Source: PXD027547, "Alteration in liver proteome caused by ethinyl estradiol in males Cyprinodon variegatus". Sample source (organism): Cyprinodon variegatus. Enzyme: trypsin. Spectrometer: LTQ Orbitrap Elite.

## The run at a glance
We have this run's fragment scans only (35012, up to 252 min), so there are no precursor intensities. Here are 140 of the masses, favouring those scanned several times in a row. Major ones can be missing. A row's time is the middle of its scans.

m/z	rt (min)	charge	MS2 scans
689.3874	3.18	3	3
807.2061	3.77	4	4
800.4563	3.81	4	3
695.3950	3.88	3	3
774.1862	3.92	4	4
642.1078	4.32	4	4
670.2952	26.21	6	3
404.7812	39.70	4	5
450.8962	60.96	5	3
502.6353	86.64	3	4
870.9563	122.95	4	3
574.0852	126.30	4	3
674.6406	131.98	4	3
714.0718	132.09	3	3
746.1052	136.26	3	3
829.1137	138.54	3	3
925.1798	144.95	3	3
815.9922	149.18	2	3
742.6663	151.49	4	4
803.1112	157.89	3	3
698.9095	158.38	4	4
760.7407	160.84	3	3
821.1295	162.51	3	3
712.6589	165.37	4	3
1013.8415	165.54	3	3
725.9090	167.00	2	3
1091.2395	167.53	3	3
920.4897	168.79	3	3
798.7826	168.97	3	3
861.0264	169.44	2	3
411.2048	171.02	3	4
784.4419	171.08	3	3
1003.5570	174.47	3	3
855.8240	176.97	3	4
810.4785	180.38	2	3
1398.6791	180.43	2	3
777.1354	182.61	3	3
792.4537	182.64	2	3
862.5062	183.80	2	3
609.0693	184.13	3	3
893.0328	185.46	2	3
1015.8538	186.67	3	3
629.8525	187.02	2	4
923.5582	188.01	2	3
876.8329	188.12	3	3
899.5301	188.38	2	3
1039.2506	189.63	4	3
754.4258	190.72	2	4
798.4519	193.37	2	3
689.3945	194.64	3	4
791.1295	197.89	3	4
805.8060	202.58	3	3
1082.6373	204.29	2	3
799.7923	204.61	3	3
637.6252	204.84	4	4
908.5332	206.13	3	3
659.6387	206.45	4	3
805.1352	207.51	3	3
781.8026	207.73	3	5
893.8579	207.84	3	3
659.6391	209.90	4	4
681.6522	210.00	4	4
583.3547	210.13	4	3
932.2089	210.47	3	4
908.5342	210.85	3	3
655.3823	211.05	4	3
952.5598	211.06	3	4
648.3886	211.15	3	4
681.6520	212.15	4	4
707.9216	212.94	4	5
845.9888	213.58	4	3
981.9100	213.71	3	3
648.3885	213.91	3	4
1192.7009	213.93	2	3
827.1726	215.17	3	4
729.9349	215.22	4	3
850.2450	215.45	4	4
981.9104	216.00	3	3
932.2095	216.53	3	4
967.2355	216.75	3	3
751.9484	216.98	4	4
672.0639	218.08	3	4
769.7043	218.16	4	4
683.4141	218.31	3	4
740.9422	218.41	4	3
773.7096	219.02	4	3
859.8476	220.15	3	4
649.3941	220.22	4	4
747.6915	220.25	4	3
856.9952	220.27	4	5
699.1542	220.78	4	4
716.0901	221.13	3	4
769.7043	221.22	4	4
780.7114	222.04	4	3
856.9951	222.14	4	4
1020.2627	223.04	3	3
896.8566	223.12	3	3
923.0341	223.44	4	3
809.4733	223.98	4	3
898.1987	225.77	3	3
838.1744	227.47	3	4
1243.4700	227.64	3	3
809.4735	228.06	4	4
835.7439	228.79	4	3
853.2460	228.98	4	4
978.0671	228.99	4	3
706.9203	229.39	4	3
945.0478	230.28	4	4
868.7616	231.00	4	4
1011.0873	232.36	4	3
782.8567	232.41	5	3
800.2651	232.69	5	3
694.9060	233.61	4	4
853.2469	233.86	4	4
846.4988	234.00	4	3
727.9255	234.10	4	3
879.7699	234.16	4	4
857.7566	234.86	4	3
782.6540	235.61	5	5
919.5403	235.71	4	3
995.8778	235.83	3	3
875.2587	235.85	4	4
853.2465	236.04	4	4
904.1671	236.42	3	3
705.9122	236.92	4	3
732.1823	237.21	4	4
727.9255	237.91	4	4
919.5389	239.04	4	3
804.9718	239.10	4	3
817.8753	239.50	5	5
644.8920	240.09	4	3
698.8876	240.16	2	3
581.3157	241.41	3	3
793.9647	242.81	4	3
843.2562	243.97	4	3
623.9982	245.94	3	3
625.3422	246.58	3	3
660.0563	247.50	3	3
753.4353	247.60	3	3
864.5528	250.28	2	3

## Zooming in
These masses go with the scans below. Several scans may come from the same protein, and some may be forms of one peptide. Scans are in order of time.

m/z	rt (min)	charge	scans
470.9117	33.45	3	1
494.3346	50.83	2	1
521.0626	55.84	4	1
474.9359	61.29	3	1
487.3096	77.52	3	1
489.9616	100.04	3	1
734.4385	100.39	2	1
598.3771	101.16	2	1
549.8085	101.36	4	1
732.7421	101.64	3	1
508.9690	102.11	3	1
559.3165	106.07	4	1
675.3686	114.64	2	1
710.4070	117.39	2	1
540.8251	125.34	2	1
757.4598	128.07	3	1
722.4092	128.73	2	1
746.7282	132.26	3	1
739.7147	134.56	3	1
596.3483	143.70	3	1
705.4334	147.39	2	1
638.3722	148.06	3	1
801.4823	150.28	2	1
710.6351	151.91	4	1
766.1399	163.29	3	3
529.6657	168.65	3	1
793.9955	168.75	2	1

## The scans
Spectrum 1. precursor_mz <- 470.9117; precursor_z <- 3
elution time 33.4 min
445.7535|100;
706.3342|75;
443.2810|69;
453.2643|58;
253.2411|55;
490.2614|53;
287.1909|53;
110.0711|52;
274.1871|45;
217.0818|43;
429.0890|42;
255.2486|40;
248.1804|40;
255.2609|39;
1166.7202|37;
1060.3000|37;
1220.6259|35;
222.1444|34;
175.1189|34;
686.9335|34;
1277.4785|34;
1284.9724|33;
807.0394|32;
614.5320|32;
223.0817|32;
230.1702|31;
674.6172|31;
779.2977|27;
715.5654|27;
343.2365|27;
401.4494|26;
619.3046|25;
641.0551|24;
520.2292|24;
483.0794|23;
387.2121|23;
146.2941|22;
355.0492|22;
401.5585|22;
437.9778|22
Ion assignments: 175.1189 = y1 | 274.1871 = y2 | 490.2614 = y4 | 619.3046 = y5 | 706.3342 = y6 | 287.1909 = b1 | 453.2643 = b3-H2O | 443.2810 = a3 | 110.0711 = imm H | 230.1702 = cleaved tag
Matches:
1. [TMT6plex]-GPSPHSESEVR: 95%
Protein: Carboxypeptidase A1 (A0A3Q2CNH8)

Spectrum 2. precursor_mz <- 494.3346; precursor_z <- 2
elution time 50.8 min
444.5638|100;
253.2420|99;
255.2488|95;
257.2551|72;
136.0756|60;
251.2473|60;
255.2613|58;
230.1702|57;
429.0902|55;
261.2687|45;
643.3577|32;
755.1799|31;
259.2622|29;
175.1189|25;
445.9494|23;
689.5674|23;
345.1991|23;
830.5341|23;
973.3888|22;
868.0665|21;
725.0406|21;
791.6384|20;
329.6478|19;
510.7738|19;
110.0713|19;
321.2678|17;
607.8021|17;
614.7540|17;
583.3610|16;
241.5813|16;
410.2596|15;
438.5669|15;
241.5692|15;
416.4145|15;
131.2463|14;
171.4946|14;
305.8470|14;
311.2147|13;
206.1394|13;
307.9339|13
Ion assignments: none made
Matches: none found

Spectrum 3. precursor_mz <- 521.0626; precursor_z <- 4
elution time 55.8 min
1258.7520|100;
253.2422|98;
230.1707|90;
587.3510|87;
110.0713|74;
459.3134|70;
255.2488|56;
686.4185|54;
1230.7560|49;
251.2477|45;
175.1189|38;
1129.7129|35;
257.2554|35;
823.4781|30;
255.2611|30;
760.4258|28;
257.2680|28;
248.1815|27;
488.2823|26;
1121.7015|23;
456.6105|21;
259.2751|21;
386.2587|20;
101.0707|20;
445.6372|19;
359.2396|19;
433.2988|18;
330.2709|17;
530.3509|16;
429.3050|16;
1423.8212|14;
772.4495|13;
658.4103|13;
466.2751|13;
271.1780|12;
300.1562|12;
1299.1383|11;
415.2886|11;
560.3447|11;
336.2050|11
Ion assignments: 175.1189 = y1 | 359.2396 = y3 | 488.2823 = y4 | 587.3510 = y5 | 686.4185 = y6 | 823.4781 = y7 | 1423.8212 = y10 | 459.3134 = b2 | 530.3509 = b3 | 658.4103 = b4 | 772.4495 = b5 | 1129.7129 = b6 | 1258.7520 = b7 | 271.1780 = y2-NH3 | 1230.7560 = a7 | 300.1562 = int. VEA | 336.2050 = int. HVV | 429.3050 = int. K[TMT6plex]A | 101.0707 = imm Q | 110.0713 = imm H | 230.1707 = cleaved tag
Matches:
1. TK[TMT6plex]AQNK[TMT6plex]EHVVEALR: 99%
Protein: Ribosomal protein L10 (A0A3Q2E1S8)

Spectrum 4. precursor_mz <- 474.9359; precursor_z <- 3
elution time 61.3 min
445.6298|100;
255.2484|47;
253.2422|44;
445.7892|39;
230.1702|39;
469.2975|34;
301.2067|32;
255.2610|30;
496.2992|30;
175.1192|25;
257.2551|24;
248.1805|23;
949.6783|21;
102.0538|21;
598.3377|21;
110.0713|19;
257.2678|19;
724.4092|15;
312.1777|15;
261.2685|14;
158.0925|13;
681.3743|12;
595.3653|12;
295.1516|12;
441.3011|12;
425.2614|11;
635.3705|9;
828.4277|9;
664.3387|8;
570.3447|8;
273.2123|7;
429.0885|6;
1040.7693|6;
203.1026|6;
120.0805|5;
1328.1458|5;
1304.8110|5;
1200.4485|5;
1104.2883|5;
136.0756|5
Ion assignments: 175.1192 = y1 | 312.1777 = y2 | 425.2614 = y3 | 496.2992 = y4 | 595.3653 = y5 | 724.4092 = y6 | 301.2067 = b1 | 469.2975 = b3 | 598.3377 = b4 | 828.4277 = b6 | 158.0925 = y1-NH3 | 295.1516 = y2-NH3 | 681.3743 = b5-H2O | 273.2123 = a1 | 441.3011 = a3 | 570.3447 = a4 | 102.0538 = imm E | 110.0713 = imm H | 230.1702 = cleaved tag
Matches:
1. [TMT6plex]-APAETEVAIHR: 99%
Protein: Small ribosomal subunit protein uS10 (RPS20, A0A3Q2GPC0)

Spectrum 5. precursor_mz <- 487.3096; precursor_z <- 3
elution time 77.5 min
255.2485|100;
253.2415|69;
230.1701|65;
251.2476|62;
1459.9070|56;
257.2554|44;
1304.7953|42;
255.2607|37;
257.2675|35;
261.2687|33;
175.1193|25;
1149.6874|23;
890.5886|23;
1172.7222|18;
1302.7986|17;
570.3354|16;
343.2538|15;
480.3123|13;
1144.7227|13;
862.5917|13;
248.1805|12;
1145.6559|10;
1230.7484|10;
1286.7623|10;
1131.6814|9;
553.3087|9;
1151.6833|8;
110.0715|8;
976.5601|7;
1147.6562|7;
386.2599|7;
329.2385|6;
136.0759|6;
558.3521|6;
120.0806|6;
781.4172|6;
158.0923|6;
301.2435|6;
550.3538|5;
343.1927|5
Ion assignments: 175.1193 = y1 | 570.3354 = y6 | 1131.6814 = y9 | 329.2385 = b1 | 386.2599 = b2 | 890.5886 = b4 | 558.3521 = b7^2 | 1172.7222 = b8 | 158.0923 = y1-NH3 | 553.3087 = y6-NH3 | 301.2435 = a1 | 862.5917 = a4 | 1144.7227 = a8 | 1459.9070 = parent | 120.0806 = imm F | 230.1701 = cleaved tag
Matches:
1. [TMT6plex]-VGFK[TMT6plex]PAGGIR: 99%
Protein: deoxyribose-phosphate aldolase (A0A3Q2EGI3)

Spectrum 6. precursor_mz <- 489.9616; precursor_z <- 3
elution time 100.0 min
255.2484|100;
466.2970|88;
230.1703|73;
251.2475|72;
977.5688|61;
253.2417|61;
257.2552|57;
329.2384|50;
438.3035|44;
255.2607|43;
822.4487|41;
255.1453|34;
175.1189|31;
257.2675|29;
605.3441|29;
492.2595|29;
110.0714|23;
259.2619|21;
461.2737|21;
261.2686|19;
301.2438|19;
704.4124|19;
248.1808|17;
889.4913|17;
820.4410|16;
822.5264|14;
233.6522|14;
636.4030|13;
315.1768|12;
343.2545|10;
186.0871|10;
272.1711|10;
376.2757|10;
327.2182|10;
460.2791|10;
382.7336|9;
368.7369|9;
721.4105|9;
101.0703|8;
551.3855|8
Ion assignments: 175.1189 = y1 | 492.2595 = y4 | 605.3441 = y5 | 704.4124 = y6 | 889.4913 = y8 | 329.2384 = b1 | 466.2970 = b2 | 233.6522 = b2^2 | 636.4030 = b4 | 382.7336 = b5^2 | 301.2438 = a1 | 438.3035 = a2 | 551.3855 = a3 | 101.0703 = imm Q | 110.0714 = imm H | 230.1703 = cleaved tag
Matches:
1. [TMT6plex]-VHIGQVIMSVR: 99%
Protein: Ribosomal protein L10 (A0A3Q2E1S8)

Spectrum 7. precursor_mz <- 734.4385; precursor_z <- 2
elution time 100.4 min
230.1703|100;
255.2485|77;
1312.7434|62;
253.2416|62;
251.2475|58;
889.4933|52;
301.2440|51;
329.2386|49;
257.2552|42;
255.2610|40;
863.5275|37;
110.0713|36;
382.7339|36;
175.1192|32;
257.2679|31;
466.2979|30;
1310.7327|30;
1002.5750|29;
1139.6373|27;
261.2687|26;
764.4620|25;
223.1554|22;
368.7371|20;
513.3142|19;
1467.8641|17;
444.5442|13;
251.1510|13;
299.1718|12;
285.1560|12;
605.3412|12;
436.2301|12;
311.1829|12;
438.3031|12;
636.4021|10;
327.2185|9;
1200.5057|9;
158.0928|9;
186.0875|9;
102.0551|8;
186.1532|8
The same neutral mass as scan 6, at another charge and at about the same time. Recurring here: scan 6's b1, b2, b4, b5^2, y1, y5 and y8.
Ion assignments: 175.1192 = y1 | 605.3412 = y5 | 889.4933 = y8 | 1002.5750 = y9 | 1139.6373 = y10 | 329.2386 = b1 | 466.2979 = b2 | 636.4021 = b4 | 764.4620 = b5 | 382.7339 = b5^2 | 863.5275 = b6 | 158.0928 = y1-NH3 | 301.2440 = a1 | 438.3031 = a2 | 1467.8641 = parent | 285.1560 = int. GQV | 299.1718 = int. IGQ | 436.2301 = int. HIGQ | 110.0713 = imm H | 230.1703 = cleaved tag
Matches:
1. [TMT6plex]-VHIGQVIMSVR: 99%
Protein: Ribosomal protein L10 (A0A3Q2E1S8)

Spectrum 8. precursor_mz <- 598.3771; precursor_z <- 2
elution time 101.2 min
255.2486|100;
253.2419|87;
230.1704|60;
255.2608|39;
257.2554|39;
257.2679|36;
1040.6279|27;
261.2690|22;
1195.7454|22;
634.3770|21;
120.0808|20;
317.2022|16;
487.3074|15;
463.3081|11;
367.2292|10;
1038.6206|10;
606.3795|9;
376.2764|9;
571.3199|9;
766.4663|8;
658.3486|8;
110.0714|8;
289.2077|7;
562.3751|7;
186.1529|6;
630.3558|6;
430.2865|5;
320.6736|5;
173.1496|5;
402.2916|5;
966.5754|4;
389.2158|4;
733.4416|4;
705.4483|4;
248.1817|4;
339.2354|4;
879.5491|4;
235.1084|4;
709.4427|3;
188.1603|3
Ion assignments: 376.2764 = y1 | 463.3081 = y2 | 562.3751 = y3 | 709.4427 = y4 | 766.4663 = y5 | 879.5491 = y6 | 317.2022 = b1 | 430.2865 = b2 | 487.3074 = b3 | 634.3770 = b4 | 733.4416 = b5 | 289.2077 = a1 | 402.2916 = a2 | 606.3795 = a4 | 705.4483 = a5 | 1195.7454 = parent | 120.0808 = imm F | 230.1704 = cleaved tag
Matches:
1. [TMT6plex]-SLGFVSK[TMT6plex]: 99%
Protein: Group XIIB secretory phospholipase A2-like protein (A0A3Q2CL93)

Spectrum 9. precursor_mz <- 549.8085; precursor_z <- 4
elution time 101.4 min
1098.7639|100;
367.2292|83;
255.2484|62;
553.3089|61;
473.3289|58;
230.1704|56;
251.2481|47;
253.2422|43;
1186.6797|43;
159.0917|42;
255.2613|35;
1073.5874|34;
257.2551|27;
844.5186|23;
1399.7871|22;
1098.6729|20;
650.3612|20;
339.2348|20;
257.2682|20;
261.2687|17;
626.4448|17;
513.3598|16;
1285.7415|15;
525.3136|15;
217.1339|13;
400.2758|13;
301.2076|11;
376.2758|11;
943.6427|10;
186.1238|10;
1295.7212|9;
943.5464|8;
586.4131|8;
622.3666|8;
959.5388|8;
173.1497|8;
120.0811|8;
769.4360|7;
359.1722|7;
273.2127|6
Ion assignments: 376.2758 = y1 | 473.3289 = y2 | 844.5186 = y5 | 959.5388 = y6 | 1073.5874 = y7 | 1186.6797 = y8 | 1285.7415 = y9 | 1399.7871 = y10 | 367.2292 = b1 | 553.3089 = b2 | 650.3612 = b3 | 339.2348 = a1 | 525.3136 = a2 | 622.3666 = a3 | 359.1722 = int. PFN | 120.0811 = imm F | 159.0917 = imm W | 230.1704 = cleaved tag
Matches:
1. [TMT6plex]-HWPFNVINDNTRPK[TMT6plex]: 99%
Protein: Heat shock protein 8 (A0A3Q2C716)

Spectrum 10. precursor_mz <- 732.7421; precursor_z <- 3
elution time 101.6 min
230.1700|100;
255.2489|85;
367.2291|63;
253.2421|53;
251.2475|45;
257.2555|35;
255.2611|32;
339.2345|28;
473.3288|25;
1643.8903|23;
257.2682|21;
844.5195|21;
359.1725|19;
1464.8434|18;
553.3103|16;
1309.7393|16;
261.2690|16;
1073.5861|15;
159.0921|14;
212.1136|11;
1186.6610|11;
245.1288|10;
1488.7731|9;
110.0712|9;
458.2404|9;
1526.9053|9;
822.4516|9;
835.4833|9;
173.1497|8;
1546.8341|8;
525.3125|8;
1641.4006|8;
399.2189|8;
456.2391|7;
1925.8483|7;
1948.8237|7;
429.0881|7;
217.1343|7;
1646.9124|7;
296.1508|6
Same neutral mass as scan 9, in a different charge state and at about the same time. Recurring here: scan 9's b1, b2, y2, y5, y7 and y8.
Ion assignments: 473.3288 = y2 | 844.5195 = y5 | 1073.5861 = y7 | 1186.6610 = y8 | 1546.8341 = y11 | 1643.8903 = y12 | 822.4516 = y12^2 | 367.2291 = b1 | 553.3103 = b2 | 399.2189 = b4^2 | 456.2391 = b5^2 | 339.2345 = a1 | 525.3125 = a2 | 359.1725 = int. PFN | 458.2404 = int. PFNV | 110.0712 = imm H | 159.0921 = imm W | 230.1700 = cleaved tag
Matches:
1. [TMT6plex]-HWPFNVINDNTRPK[TMT6plex]: 99%
Protein: Heat shock protein 8 (A0A3Q2C716)

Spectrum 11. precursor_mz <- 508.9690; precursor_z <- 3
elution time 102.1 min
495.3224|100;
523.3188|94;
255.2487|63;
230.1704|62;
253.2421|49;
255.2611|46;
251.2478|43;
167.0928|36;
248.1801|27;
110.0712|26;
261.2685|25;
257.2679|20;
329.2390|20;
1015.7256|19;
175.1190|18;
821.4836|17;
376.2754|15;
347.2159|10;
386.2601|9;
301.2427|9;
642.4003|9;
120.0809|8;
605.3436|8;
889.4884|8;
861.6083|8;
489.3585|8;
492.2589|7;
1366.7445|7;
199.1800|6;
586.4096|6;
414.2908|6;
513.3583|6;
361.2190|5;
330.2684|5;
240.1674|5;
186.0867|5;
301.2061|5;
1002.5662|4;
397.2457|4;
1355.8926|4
Compared with scan 6, the neutral mass is about 57.02 Da heavier. Recurring here: scan 6's b1, y1, y4, y5 and y8. Shifted by that mass: that scan's b2 to 523.3188.
Ion assignments: 175.1190 = y1 | 361.2190 = y3 | 492.2589 = y4 | 605.3436 = y5 | 889.4884 = y8 | 329.2390 = b1 | 523.3188 = b2 | 347.2159 = b4^2 | 821.4836 = b5 | 301.2427 = a1 | 495.3224 = a2 | 110.0712 = imm H | 230.1704 = cleaved tag
Matches:
1. [TMT6plex]-VH[Carbamidomethyl]IGQVIMSVR: 75%
Protein: Ribosomal protein L10 (A0A3Q2E1S8), if the peptide is right

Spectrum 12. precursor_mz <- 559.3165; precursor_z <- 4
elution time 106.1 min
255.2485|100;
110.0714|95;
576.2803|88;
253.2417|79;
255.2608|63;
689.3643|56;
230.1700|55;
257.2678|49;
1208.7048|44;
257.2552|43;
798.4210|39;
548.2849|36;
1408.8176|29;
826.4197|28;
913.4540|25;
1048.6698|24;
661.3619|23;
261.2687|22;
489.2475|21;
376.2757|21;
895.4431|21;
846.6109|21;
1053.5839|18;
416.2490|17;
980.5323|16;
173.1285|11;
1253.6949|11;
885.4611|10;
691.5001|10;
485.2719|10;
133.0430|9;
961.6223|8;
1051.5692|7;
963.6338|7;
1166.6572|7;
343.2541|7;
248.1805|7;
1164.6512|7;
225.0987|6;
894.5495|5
Ion assignments: 376.2757 = y1 | 846.6109 = y3 | 1048.6698 = y5 | 1208.7048 = y6 | 1408.8176 = y8 | 416.2490 = b1 | 576.2803 = b2 | 689.3643 = b3 | 826.4197 = b4 | 913.4540 = b5 | 895.4431 = b5-H2O | 548.2849 = a2 | 661.3619 = a3 | 885.4611 = a5 | 225.0987 = int. HS | 110.0714 = imm H | 133.0430 = imm C(cam) | 230.1700 = cleaved tag
Matches:
1. [TMT6plex]-WC[Carbamidomethyl]LHSIC[Carbamidomethyl]SDLK[TMT6plex]K[TMT6plex]: 99%
Protein: Group XIIB secretory phospholipase A2-like protein (A0A3Q2CL93)

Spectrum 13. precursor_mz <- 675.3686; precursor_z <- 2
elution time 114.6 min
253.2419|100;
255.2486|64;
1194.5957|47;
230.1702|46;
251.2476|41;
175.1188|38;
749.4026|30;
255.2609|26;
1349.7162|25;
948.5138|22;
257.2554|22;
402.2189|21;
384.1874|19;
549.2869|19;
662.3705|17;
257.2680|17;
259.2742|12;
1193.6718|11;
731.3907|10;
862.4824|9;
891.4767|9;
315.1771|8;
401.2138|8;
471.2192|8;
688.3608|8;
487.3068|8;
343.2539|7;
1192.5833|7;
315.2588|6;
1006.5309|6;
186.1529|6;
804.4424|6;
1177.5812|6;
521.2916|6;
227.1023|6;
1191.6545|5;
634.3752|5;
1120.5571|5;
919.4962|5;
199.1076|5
Ion assignments: 175.1188 = y1 | 401.2138 = y3 | 688.3608 = y6 | 948.5138 = y8 | 402.2189 = b2 | 549.2869 = b3 | 662.3705 = b4 | 749.4026 = b5 | 862.4824 = b6 | 384.1874 = y3-NH3 | 471.2192 = y4-NH3 | 731.3907 = b5-H2O | 521.2916 = a3 | 634.3752 = a4 | 1349.7162 = parent | 230.1702 = cleaved tag
Matches:
1. [TMT6plex]-GDFLSISPER: 99%
Protein: Dolichyl-diphosphooligosaccharide--protein glycosyltransferase subunit DAD1 (A0A3Q2CPQ4)

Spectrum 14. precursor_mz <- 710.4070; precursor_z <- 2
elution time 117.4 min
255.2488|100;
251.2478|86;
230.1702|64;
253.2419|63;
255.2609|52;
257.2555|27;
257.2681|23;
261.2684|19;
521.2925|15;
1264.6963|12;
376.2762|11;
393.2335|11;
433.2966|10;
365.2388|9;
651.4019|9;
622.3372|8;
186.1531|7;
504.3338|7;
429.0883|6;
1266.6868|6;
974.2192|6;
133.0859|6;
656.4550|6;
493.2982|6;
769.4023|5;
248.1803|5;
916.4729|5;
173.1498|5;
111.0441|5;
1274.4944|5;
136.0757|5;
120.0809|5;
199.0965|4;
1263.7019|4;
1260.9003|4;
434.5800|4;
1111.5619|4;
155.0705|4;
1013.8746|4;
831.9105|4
Ion assignments: 376.2762 = y1 | 433.2966 = y2 | 504.3338 = y3 | 651.4019 = y4 | 393.2335 = b1 | 521.2925 = b2 | 622.3372 = b3 | 769.4023 = b4 | 916.4729 = b5 | 365.2388 = a1 | 493.2982 = a2 | 120.0809 = imm F | 136.0757 = imm Y | 230.1702 = cleaved tag
Matches:
1. [TMT6plex]-YQTFFAGK[TMT6plex]: 99%
Protein: Glucosamine (N-acetyl)-6-sulfatase (Sanfilippo disease IIID), b (A0A3Q2DRH2)

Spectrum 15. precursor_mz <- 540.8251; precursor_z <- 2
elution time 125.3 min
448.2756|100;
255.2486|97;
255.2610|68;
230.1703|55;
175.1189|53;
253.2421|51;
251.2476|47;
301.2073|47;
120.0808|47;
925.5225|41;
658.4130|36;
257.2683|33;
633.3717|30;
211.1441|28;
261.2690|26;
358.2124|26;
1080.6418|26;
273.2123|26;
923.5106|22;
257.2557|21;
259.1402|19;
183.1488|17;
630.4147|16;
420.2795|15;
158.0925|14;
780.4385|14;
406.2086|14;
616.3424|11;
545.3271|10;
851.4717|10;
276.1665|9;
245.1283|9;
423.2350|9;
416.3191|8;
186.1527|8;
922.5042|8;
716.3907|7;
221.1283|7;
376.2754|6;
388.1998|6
Ion assignments: 175.1189 = y1 | 276.1665 = y2 | 423.2350 = y3 | 633.3717 = y5 | 780.4385 = y6 | 301.2073 = b1 | 448.2756 = b2 | 545.3271 = b3 | 658.4130 = b4 | 158.0925 = y1-NH3 | 259.1402 = y2-NH3 | 406.2086 = y3-NH3 | 616.3424 = y5-NH3 | 273.2123 = a1 | 420.2795 = a2 | 630.4147 = a4 | 1080.6418 = parent | 183.1488 = int. PL-CO | 211.1441 = int. PL | 245.1283 = int. FP | 358.2124 = int. FPL | 120.0808 = imm F | 230.1703 = cleaved tag
Matches:
1. [TMT6plex]-AFPLFTR: 99%
Protein: Aminopeptidase like 1 (A0A3Q2DV42)

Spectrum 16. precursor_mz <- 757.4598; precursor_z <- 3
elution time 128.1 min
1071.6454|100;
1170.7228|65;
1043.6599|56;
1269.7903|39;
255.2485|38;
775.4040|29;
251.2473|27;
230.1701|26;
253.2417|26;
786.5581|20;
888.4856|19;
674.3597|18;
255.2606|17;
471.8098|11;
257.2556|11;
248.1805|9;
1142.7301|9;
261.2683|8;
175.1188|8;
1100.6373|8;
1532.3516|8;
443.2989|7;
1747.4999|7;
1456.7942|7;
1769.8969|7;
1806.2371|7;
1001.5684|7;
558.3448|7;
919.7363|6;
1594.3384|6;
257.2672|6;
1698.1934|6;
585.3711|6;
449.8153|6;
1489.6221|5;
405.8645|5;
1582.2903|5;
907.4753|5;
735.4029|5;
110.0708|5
Ion assignments: 175.1188 = y1 | 674.3597 = y8 | 775.4040 = y9 | 888.4856 = y10 | 1001.5684 = y11 | 1100.6373 = y12 | 1456.7942 = y16 | 443.2989 = b4^2 | 471.8098 = b5^2 | 1071.6454 = b6 | 1170.7228 = b7 | 1269.7903 = b8 | 786.5581 = a3 | 1043.6599 = a6 | 1142.7301 = a7 | 230.1701 = cleaved tag
Matches:
1. [TMT6plex]-K[TMT6plex]NIAGEVVLITGAGSGIGR: 99%
Protein: Short chain dehydrogenase/reductase family 16C, member 5a (A0A3Q2DGL0)

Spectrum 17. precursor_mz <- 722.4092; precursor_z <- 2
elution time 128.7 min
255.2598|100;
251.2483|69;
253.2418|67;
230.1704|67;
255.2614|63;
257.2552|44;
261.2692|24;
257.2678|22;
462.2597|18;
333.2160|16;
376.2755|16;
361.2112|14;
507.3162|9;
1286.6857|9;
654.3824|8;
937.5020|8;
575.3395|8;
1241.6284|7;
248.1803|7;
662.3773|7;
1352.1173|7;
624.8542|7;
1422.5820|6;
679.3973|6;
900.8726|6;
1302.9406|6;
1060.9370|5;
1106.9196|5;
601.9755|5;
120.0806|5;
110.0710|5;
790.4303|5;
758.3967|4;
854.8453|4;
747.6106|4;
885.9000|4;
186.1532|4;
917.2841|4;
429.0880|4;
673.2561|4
Ion assignments: 376.2755 = y1 | 507.3162 = y2 | 654.3824 = y3 | 361.2112 = b1 | 462.2597 = b2 | 575.3395 = b3 | 662.3773 = b4 | 790.4303 = b5 | 937.5020 = b6 | 333.2160 = a1 | 120.0806 = imm F | 230.1704 = cleaved tag
Matches:
1. [TMT6plex]-MTISQFMK[TMT6plex]: 99%
Protein: non-specific serine/threonine protein kinase (A0A3Q2CGH2)

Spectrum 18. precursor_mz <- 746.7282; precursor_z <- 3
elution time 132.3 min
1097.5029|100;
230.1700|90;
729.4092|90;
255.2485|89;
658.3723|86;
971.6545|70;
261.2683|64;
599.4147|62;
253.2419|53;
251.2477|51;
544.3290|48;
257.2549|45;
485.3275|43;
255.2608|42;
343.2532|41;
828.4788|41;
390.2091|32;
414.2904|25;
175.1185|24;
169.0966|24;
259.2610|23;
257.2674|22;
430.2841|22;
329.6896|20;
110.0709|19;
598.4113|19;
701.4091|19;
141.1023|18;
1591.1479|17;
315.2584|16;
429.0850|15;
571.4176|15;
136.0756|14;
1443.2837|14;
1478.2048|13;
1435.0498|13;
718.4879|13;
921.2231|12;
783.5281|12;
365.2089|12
Ion assignments: 175.1185 = y1 | 390.2091 = y3 | 1097.5029 = y9 | 430.2841 = b2 | 544.3290 = b3 | 658.3723 = b4 | 729.4092 = b5 | 828.4788 = b6 | 701.4091 = a5 | 136.0756 = imm Y | 230.1700 = cleaved tag
Matches:
1. [TMT6plex]-TVNNAVITVPAYFNDSQR: 90%
Protein: Heat shock protein 8 (A0A3Q2C716)

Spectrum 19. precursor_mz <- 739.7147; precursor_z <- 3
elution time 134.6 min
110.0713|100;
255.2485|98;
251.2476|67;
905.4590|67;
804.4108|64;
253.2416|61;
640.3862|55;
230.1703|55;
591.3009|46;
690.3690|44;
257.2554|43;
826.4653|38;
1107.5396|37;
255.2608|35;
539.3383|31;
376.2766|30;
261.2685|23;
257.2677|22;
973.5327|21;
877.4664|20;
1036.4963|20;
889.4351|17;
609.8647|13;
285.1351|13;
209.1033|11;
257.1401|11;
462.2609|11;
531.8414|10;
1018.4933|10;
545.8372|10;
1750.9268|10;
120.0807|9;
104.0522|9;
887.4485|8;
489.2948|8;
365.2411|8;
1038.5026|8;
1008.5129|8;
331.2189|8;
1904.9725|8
Ion assignments: 376.2766 = y1 | 539.3383 = y2 | 640.3862 = y3 | 826.4653 = y4 | 973.5327 = y5 | 331.2189 = b1 | 462.2609 = b2 | 591.3009 = b3 | 690.3690 = b4 | 804.4108 = b5 | 905.4590 = b6 | 1036.4963 = b7 | 1107.5396 = b8 | 887.4485 = b6-H2O | 1018.4933 = b7-H2O | 877.4664 = a6 | 209.1033 = int. AH | 257.1401 = int. HF-CO | 285.1351 = int. HF | 104.0522 = imm M | 110.0713 = imm H | 120.0807 = imm F | 230.1703 = cleaved tag
Matches:
1. [TMT6plex]-TMEVNTMAHFWTYK[TMT6plex]: 99%
Protein: Short chain dehydrogenase/reductase family 16C, member 5a (A0A3Q2DGL0)

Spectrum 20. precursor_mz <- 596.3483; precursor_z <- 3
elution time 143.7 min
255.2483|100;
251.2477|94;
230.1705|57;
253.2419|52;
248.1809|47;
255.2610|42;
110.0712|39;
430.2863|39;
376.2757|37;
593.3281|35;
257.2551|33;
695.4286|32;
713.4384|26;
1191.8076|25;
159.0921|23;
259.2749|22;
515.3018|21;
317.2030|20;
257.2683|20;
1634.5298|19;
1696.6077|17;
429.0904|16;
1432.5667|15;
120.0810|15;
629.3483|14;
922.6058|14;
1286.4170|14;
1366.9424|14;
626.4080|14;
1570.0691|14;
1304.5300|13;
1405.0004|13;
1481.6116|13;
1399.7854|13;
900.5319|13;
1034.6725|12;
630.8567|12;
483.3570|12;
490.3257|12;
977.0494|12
Ion assignments: 376.2757 = y1 | 593.3281 = y3 | 630.8567 = y9^2 | 317.2030 = b1 | 430.2863 = b2 | 626.4080 = b4 | 713.4384 = b5 | 695.4286 = b5-H2O | 159.0921 = imm W | 230.1705 = cleaved tag
Matches:
1. [TMT6plex]-SLPVSVPVWGC[Carbamidomethyl]K[TMT6plex]: 90%
Protein: AKT1 substrate 1 (proline-rich) (A0A3Q2E8X5)

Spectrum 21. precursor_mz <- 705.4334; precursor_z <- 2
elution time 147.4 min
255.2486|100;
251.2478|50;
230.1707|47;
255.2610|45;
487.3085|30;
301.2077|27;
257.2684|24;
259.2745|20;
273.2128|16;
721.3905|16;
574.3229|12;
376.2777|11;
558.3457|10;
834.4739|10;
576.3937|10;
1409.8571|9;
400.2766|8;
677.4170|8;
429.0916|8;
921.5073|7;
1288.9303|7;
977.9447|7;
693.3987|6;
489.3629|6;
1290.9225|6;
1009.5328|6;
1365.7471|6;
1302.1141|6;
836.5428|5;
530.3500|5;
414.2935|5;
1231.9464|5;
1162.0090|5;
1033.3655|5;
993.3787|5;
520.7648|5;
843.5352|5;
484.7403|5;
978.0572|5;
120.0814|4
Ion assignments: 376.2777 = y1 | 489.3629 = y2 | 576.3937 = y3 | 836.5428 = y5 | 301.2077 = b1 | 414.2935 = b2 | 574.3229 = b3 | 721.3905 = b4 | 834.4739 = b5 | 921.5073 = b6 | 273.2128 = a1 | 693.3987 = a4 | 1409.8571 = parent | 120.0814 = imm F | 230.1707 = cleaved tag
Matches:
1. [TMT6plex]-ALC[Carbamidomethyl]FLSLK[TMT6plex]: 99%
Protein: Translocase of outer mitochondrial membrane 34 (A0A3Q2CK20)

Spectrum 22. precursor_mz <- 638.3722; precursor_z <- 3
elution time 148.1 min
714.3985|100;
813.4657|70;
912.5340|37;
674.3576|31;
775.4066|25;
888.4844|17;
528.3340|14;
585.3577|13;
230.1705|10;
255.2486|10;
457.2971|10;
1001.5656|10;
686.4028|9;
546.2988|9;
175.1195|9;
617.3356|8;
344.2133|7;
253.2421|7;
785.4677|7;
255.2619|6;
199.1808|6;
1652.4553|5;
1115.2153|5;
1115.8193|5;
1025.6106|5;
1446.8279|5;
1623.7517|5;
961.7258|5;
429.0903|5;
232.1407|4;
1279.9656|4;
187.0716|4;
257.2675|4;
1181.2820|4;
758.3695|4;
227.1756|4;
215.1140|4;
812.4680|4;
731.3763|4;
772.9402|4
Against scan 16, the neutral mass is about 357.26 Da lighter. The peaks in common include that scan's y1, y8, y9, y10 and y11. Shifted by that mass: that scan's b6 to 714.3985 (b5 here), b7 to 813.4657 (b6 here), b8 to 912.5340 (b7 here).
Ion assignments: 175.1195 = y1 | 232.1407 = y2 | 546.2988 = y6 | 617.3356 = y7 | 674.3576 = y8 | 775.4066 = y9 | 888.4844 = y10 | 1001.5656 = y11 | 344.2133 = b1 | 457.2971 = b2 | 528.3340 = b3 | 585.3577 = b4 | 714.3985 = b5 | 813.4657 = b6 | 912.5340 = b7 | 1025.6106 = b8 | 215.1140 = y2-NH3 | 686.4028 = a5 | 785.4677 = a6 | 187.0716 = int. GE | 199.1808 = int. LI-CO | 227.1756 = int. LI | 230.1705 = cleaved tag
Matches:
1. [TMT6plex]-NIAGEVVLITGAGSGIGR: 99%
Protein: Short chain dehydrogenase/reductase family 16C, member 5a (A0A3Q2DGL0)

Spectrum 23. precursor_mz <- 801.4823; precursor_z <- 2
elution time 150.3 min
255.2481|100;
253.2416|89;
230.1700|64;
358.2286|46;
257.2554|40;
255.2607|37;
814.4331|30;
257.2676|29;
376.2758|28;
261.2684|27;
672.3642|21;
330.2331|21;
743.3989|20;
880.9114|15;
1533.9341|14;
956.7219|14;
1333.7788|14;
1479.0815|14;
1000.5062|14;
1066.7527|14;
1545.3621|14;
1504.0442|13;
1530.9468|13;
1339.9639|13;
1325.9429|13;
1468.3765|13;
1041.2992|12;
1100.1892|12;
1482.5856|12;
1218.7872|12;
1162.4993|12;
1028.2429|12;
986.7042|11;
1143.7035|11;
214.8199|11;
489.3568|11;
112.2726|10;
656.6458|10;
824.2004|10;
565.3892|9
Ion assignments: 376.2758 = y1 | 489.3568 = y2 | 358.2286 = b1 | 672.3642 = b3 | 743.3989 = b4 | 814.4331 = b5 | 1000.5062 = b6 | 330.2331 = a1 | 230.1700 = cleaved tag
Matches:
1. [TMT6plex]-QWQAAWLLK[TMT6plex]: 99%
Protein: deoxyribose-phosphate aldolase (A0A3Q2EGI3)

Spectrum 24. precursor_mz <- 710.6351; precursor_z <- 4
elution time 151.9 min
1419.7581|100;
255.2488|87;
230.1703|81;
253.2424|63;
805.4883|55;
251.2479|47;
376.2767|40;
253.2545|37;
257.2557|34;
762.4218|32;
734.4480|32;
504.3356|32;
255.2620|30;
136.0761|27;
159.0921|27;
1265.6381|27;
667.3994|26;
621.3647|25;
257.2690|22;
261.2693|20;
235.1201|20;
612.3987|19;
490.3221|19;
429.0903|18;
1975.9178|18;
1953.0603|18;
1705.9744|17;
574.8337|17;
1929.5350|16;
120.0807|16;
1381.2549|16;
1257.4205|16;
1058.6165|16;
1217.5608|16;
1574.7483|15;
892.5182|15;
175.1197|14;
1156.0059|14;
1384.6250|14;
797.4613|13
Ion assignments: 376.2767 = y1 | 504.3356 = y2 | 667.3994 = y3 | 892.5182 = y5 | 490.3221 = b2 | 621.3647 = b3 | 734.4480 = b4 | 805.4883 = b5 | 120.0807 = imm F | 136.0761 = imm Y | 159.0921 = imm W | 230.1703 = cleaved tag
Matches:
1. [TMT6plex]-FIMLAPPAPHSPWMAAPQYQK[TMT6plex]: 90%
Protein: Glucosamine (N-acetyl)-6-sulfatase (Sanfilippo disease IIID), b (A0A3Q2DRH2)

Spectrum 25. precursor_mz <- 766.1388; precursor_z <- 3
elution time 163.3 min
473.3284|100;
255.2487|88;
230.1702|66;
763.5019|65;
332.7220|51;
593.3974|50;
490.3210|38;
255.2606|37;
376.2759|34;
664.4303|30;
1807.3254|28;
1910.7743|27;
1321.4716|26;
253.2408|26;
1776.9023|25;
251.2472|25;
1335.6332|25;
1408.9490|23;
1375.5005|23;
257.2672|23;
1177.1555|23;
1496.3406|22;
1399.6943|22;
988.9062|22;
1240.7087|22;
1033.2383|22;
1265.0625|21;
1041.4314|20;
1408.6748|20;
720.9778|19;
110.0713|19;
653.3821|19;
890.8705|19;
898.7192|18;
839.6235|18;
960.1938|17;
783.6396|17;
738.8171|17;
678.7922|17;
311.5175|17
Ion assignments: 376.2759 = y1 | 473.3284 = y2 | 593.3974 = b3 | 664.4303 = b4 | 332.7220 = b4^2 | 763.5019 = b5 | 110.0713 = imm H | 230.1702 = cleaved tag
Matches:
1. [TMT6plex]-ILHAVLTDQTYLLLPK[TMT6plex]: 90%
Protein: Short chain dehydrogenase/reductase family 16C, member 5a (A0A3Q2DGL0)

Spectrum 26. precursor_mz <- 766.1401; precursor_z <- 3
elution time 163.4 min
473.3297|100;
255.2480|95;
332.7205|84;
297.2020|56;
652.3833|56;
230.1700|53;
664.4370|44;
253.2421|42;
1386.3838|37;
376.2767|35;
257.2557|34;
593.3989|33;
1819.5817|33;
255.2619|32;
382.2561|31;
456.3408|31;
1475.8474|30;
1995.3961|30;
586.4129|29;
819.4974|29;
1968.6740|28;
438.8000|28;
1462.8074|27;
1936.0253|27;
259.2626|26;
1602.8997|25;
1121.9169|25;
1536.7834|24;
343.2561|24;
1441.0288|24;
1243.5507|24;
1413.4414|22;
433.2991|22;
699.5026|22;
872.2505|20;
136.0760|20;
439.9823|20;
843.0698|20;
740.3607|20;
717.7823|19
Same precursor as scan 25 and at about the same time. The peaks in common include that scan's b3, b4, b4^2, y1 and y2.
Ion assignments: 376.2767 = y1 | 473.3297 = y2 | 586.4129 = y3 | 699.5026 = y4 | 343.2561 = b1 | 456.3408 = b2 | 593.3989 = b3 | 297.2020 = b3^2 | 664.4370 = b4 | 332.7205 = b4^2 | 382.2561 = b5^2 | 438.8000 = b6^2 | 652.3833 = b10-H2O^2 | 136.0760 = imm Y | 230.1700 = cleaved tag
Matches:
1. [TMT6plex]-ILHAVLTDQTYLLLPK[TMT6plex]: 99%
Protein: Short chain dehydrogenase/reductase family 16C, member 5a (A0A3Q2DGL0)

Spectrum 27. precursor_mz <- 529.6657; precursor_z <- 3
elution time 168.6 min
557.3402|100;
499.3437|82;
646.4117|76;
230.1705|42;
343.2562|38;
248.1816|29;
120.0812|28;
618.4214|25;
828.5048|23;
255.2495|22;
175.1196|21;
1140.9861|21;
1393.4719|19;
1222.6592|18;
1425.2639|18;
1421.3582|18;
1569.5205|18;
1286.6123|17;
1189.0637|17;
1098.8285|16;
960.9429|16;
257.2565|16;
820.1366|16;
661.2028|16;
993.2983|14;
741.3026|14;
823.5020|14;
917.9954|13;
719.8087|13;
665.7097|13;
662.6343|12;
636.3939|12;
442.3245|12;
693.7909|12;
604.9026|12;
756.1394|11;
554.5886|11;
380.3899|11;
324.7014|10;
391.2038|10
Ion assignments: 175.1196 = y1 | 557.3402 = y5 | 828.5048 = y8 | 343.2562 = b1 | 442.3245 = b2 | 499.3437 = b3 | 646.4117 = b4 | 618.4214 = a4 | 120.0812 = imm F | 230.1705 = cleaved tag
Matches:
1. [TMT6plex]-LVGFISAIPATIR: 99%
Protein: Glycylpeptide N-tetradecanoyltransferase (A0A3Q2GIU9)

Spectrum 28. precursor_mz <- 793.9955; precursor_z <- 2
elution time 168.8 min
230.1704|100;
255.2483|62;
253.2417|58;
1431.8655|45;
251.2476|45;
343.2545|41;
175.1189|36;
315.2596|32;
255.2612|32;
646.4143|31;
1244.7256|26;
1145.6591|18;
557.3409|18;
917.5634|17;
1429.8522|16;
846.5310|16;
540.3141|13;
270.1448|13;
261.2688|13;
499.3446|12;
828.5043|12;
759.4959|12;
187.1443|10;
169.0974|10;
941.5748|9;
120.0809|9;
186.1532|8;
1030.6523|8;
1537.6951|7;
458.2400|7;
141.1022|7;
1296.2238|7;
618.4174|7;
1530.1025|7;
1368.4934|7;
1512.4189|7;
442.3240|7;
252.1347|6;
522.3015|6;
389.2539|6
Same neutral mass as scan 27, in a different charge state and at about the same time. Recurring here: that scan's b1, b2, b3, b4, y1, y5 and y8.
Ion assignments: 175.1189 = y1 | 389.2539 = y3 | 557.3409 = y5 | 828.5043 = y8 | 941.5748 = y9 | 1145.6591 = y11 | 1244.7256 = y12 | 343.2545 = b1 | 442.3240 = b2 | 499.3446 = b3 | 646.4143 = b4 | 759.4959 = b5 | 846.5310 = b6 | 917.5634 = b7 | 1030.6523 = b8 | 540.3141 = y5-NH3 | 315.2596 = a1 | 618.4174 = a4 | 141.1022 = int. PA-CO | 169.0974 = int. PA | 252.1347 = int. PAT-H2O | 270.1448 = int. PAT | 120.0809 = imm F | 230.1704 = cleaved tag
Matches:
1. [TMT6plex]-LVGFISAIPATIR: 99%
Protein: Glycylpeptide N-tetradecanoyltransferase (A0A3Q2GIU9)

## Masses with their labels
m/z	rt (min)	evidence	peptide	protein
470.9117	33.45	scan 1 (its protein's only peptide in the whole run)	[TMT6plex]-GPSPHSESEVR	Carboxypeptidase A1 (A0A3Q2CNH8) (rests on one peptide)
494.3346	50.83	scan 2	no label	-
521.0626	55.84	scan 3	TK[TMT6plex]AQNK[TMT6plex]EHVVEALR	Ribosomal protein L10 (A0A3Q2E1S8)
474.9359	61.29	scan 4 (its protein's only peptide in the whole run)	[TMT6plex]-APAETEVAIHR	RPS20 (rests on one peptide)
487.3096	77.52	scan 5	[TMT6plex]-VGFK[TMT6plex]PAGGIR	deoxyribose-phosphate aldolase (A0A3Q2EGI3)
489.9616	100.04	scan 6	[TMT6plex]-VHIGQVIMSVR	Ribosomal protein L10 (A0A3Q2E1S8)
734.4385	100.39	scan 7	[TMT6plex]-VHIGQVIMSVR	Ribosomal protein L10 (A0A3Q2E1S8)
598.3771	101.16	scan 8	[TMT6plex]-SLGFVSK[TMT6plex]	Group XIIB secretory phospholipase A2-like protein (A0A3Q2CL93)
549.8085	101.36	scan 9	[TMT6plex]-HWPFNVINDNTRPK[TMT6plex]	Heat shock protein 8 (A0A3Q2C716)
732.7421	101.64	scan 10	[TMT6plex]-HWPFNVINDNTRPK[TMT6plex]	Heat shock protein 8 (A0A3Q2C716)
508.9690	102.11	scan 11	[TMT6plex]-VH[Carbamidomethyl]IGQVIMSVR (uncertain)	Ribosomal protein L10 (A0A3Q2E1S8), if the peptide is right
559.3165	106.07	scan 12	[TMT6plex]-WC[Carbamidomethyl]LHSIC[Carbamidomethyl]SDLK[TMT6plex]K[TMT6plex]	Group XIIB secretory phospholipase A2-like protein (A0A3Q2CL93)
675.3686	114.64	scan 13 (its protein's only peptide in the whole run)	[TMT6plex]-GDFLSISPER	Dolichyl-diphosphooligosaccharide--protein glycosyltransferase subunit DAD1 (A0A3Q2CPQ4) (rests on one peptide)
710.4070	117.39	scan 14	[TMT6plex]-YQTFFAGK[TMT6plex]	Glucosamine (N-acetyl)-6-sulfatase (Sanfilippo disease IIID), b (A0A3Q2DRH2)
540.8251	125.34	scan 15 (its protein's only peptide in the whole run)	[TMT6plex]-AFPLFTR	Aminopeptidase like 1 (A0A3Q2DV42) (rests on one peptide)
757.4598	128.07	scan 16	[TMT6plex]-K[TMT6plex]NIAGEVVLITGAGSGIGR	Short chain dehydrogenase/reductase family 16C, member 5a (A0A3Q2DGL0)
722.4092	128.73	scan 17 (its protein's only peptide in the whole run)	[TMT6plex]-MTISQFMK[TMT6plex]	non-specific serine/threonine protein kinase (A0A3Q2CGH2) (rests on one peptide)
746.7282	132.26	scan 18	[TMT6plex]-TVNNAVITVPAYFNDSQR	Heat shock protein 8 (A0A3Q2C716)
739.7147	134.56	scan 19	[TMT6plex]-TMEVNTMAHFWTYK[TMT6plex]	Short chain dehydrogenase/reductase family 16C, member 5a (A0A3Q2DGL0)
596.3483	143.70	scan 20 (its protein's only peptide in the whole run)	[TMT6plex]-SLPVSVPVWGC[Carbamidomethyl]K[TMT6plex]	AKT1 substrate 1 (proline-rich) (A0A3Q2E8X5) (rests on one peptide)
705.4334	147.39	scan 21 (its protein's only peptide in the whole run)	[TMT6plex]-ALC[Carbamidomethyl]FLSLK[TMT6plex]	Translocase of outer mitochondrial membrane 34 (A0A3Q2CK20) (rests on one peptide)
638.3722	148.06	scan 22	[TMT6plex]-NIAGEVVLITGAGSGIGR	Short chain dehydrogenase/reductase family 16C, member 5a (A0A3Q2DGL0)
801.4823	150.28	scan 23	[TMT6plex]-QWQAAWLLK[TMT6plex]	deoxyribose-phosphate aldolase (A0A3Q2EGI3)
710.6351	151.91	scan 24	[TMT6plex]-FIMLAPPAPHSPWMAAPQYQK[TMT6plex]	Glucosamine (N-acetyl)-6-sulfatase (Sanfilippo disease IIID), b (A0A3Q2DRH2)
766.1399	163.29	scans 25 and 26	[TMT6plex]-ILHAVLTDQTYLLLPK[TMT6plex]	Short chain dehydrogenase/reductase family 16C, member 5a (A0A3Q2DGL0)
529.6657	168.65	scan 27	[TMT6plex]-LVGFISAIPATIR	Glycylpeptide N-tetradecanoyltransferase (A0A3Q2GIU9)
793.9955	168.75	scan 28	[TMT6plex]-LVGFISAIPATIR	Glycylpeptide N-tetradecanoyltransferase (A0A3Q2GIU9)

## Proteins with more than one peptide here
- Scans 3, 6 and 7: 2 peptides of Ribosomal protein L10 (A0A3Q2E1S8). These scans cover residues 129-153 of its 215 residues. Scan 11 may belong here too.
- Scans 5 and 23: 2 peptides of deoxyribose-phosphate aldolase (A0A3Q2EGI3). These scans cover residues 41-49 and 237-246 of its 304 residues.
- Scans 8 and 12: 2 peptides of Group XIIB secretory phospholipase A2-like protein (A0A3Q2CL93). These scans cover residues 152-170 of its 211 residues.
- Scans 9, 10 and 18: 2 peptides of Heat shock protein 8 (A0A3Q2C716). These scans cover residues 89-102 and 138-155 of its 646 residues.
- Scans 14 and 24: 2 peptides of Glucosamine (N-acetyl)-6-sulfatase (Sanfilippo disease IIID), b (A0A3Q2DRH2). These scans cover residues 140-147 and 224-244 of its 353 residues.
- Scans 16, 19, 22, 25 and 26: 4 peptides of Short chain dehydrogenase/reductase family 16C, member 5a (A0A3Q2DGL0). These scans cover residues 32-50, 141-154 and 250-265 of its 306 residues.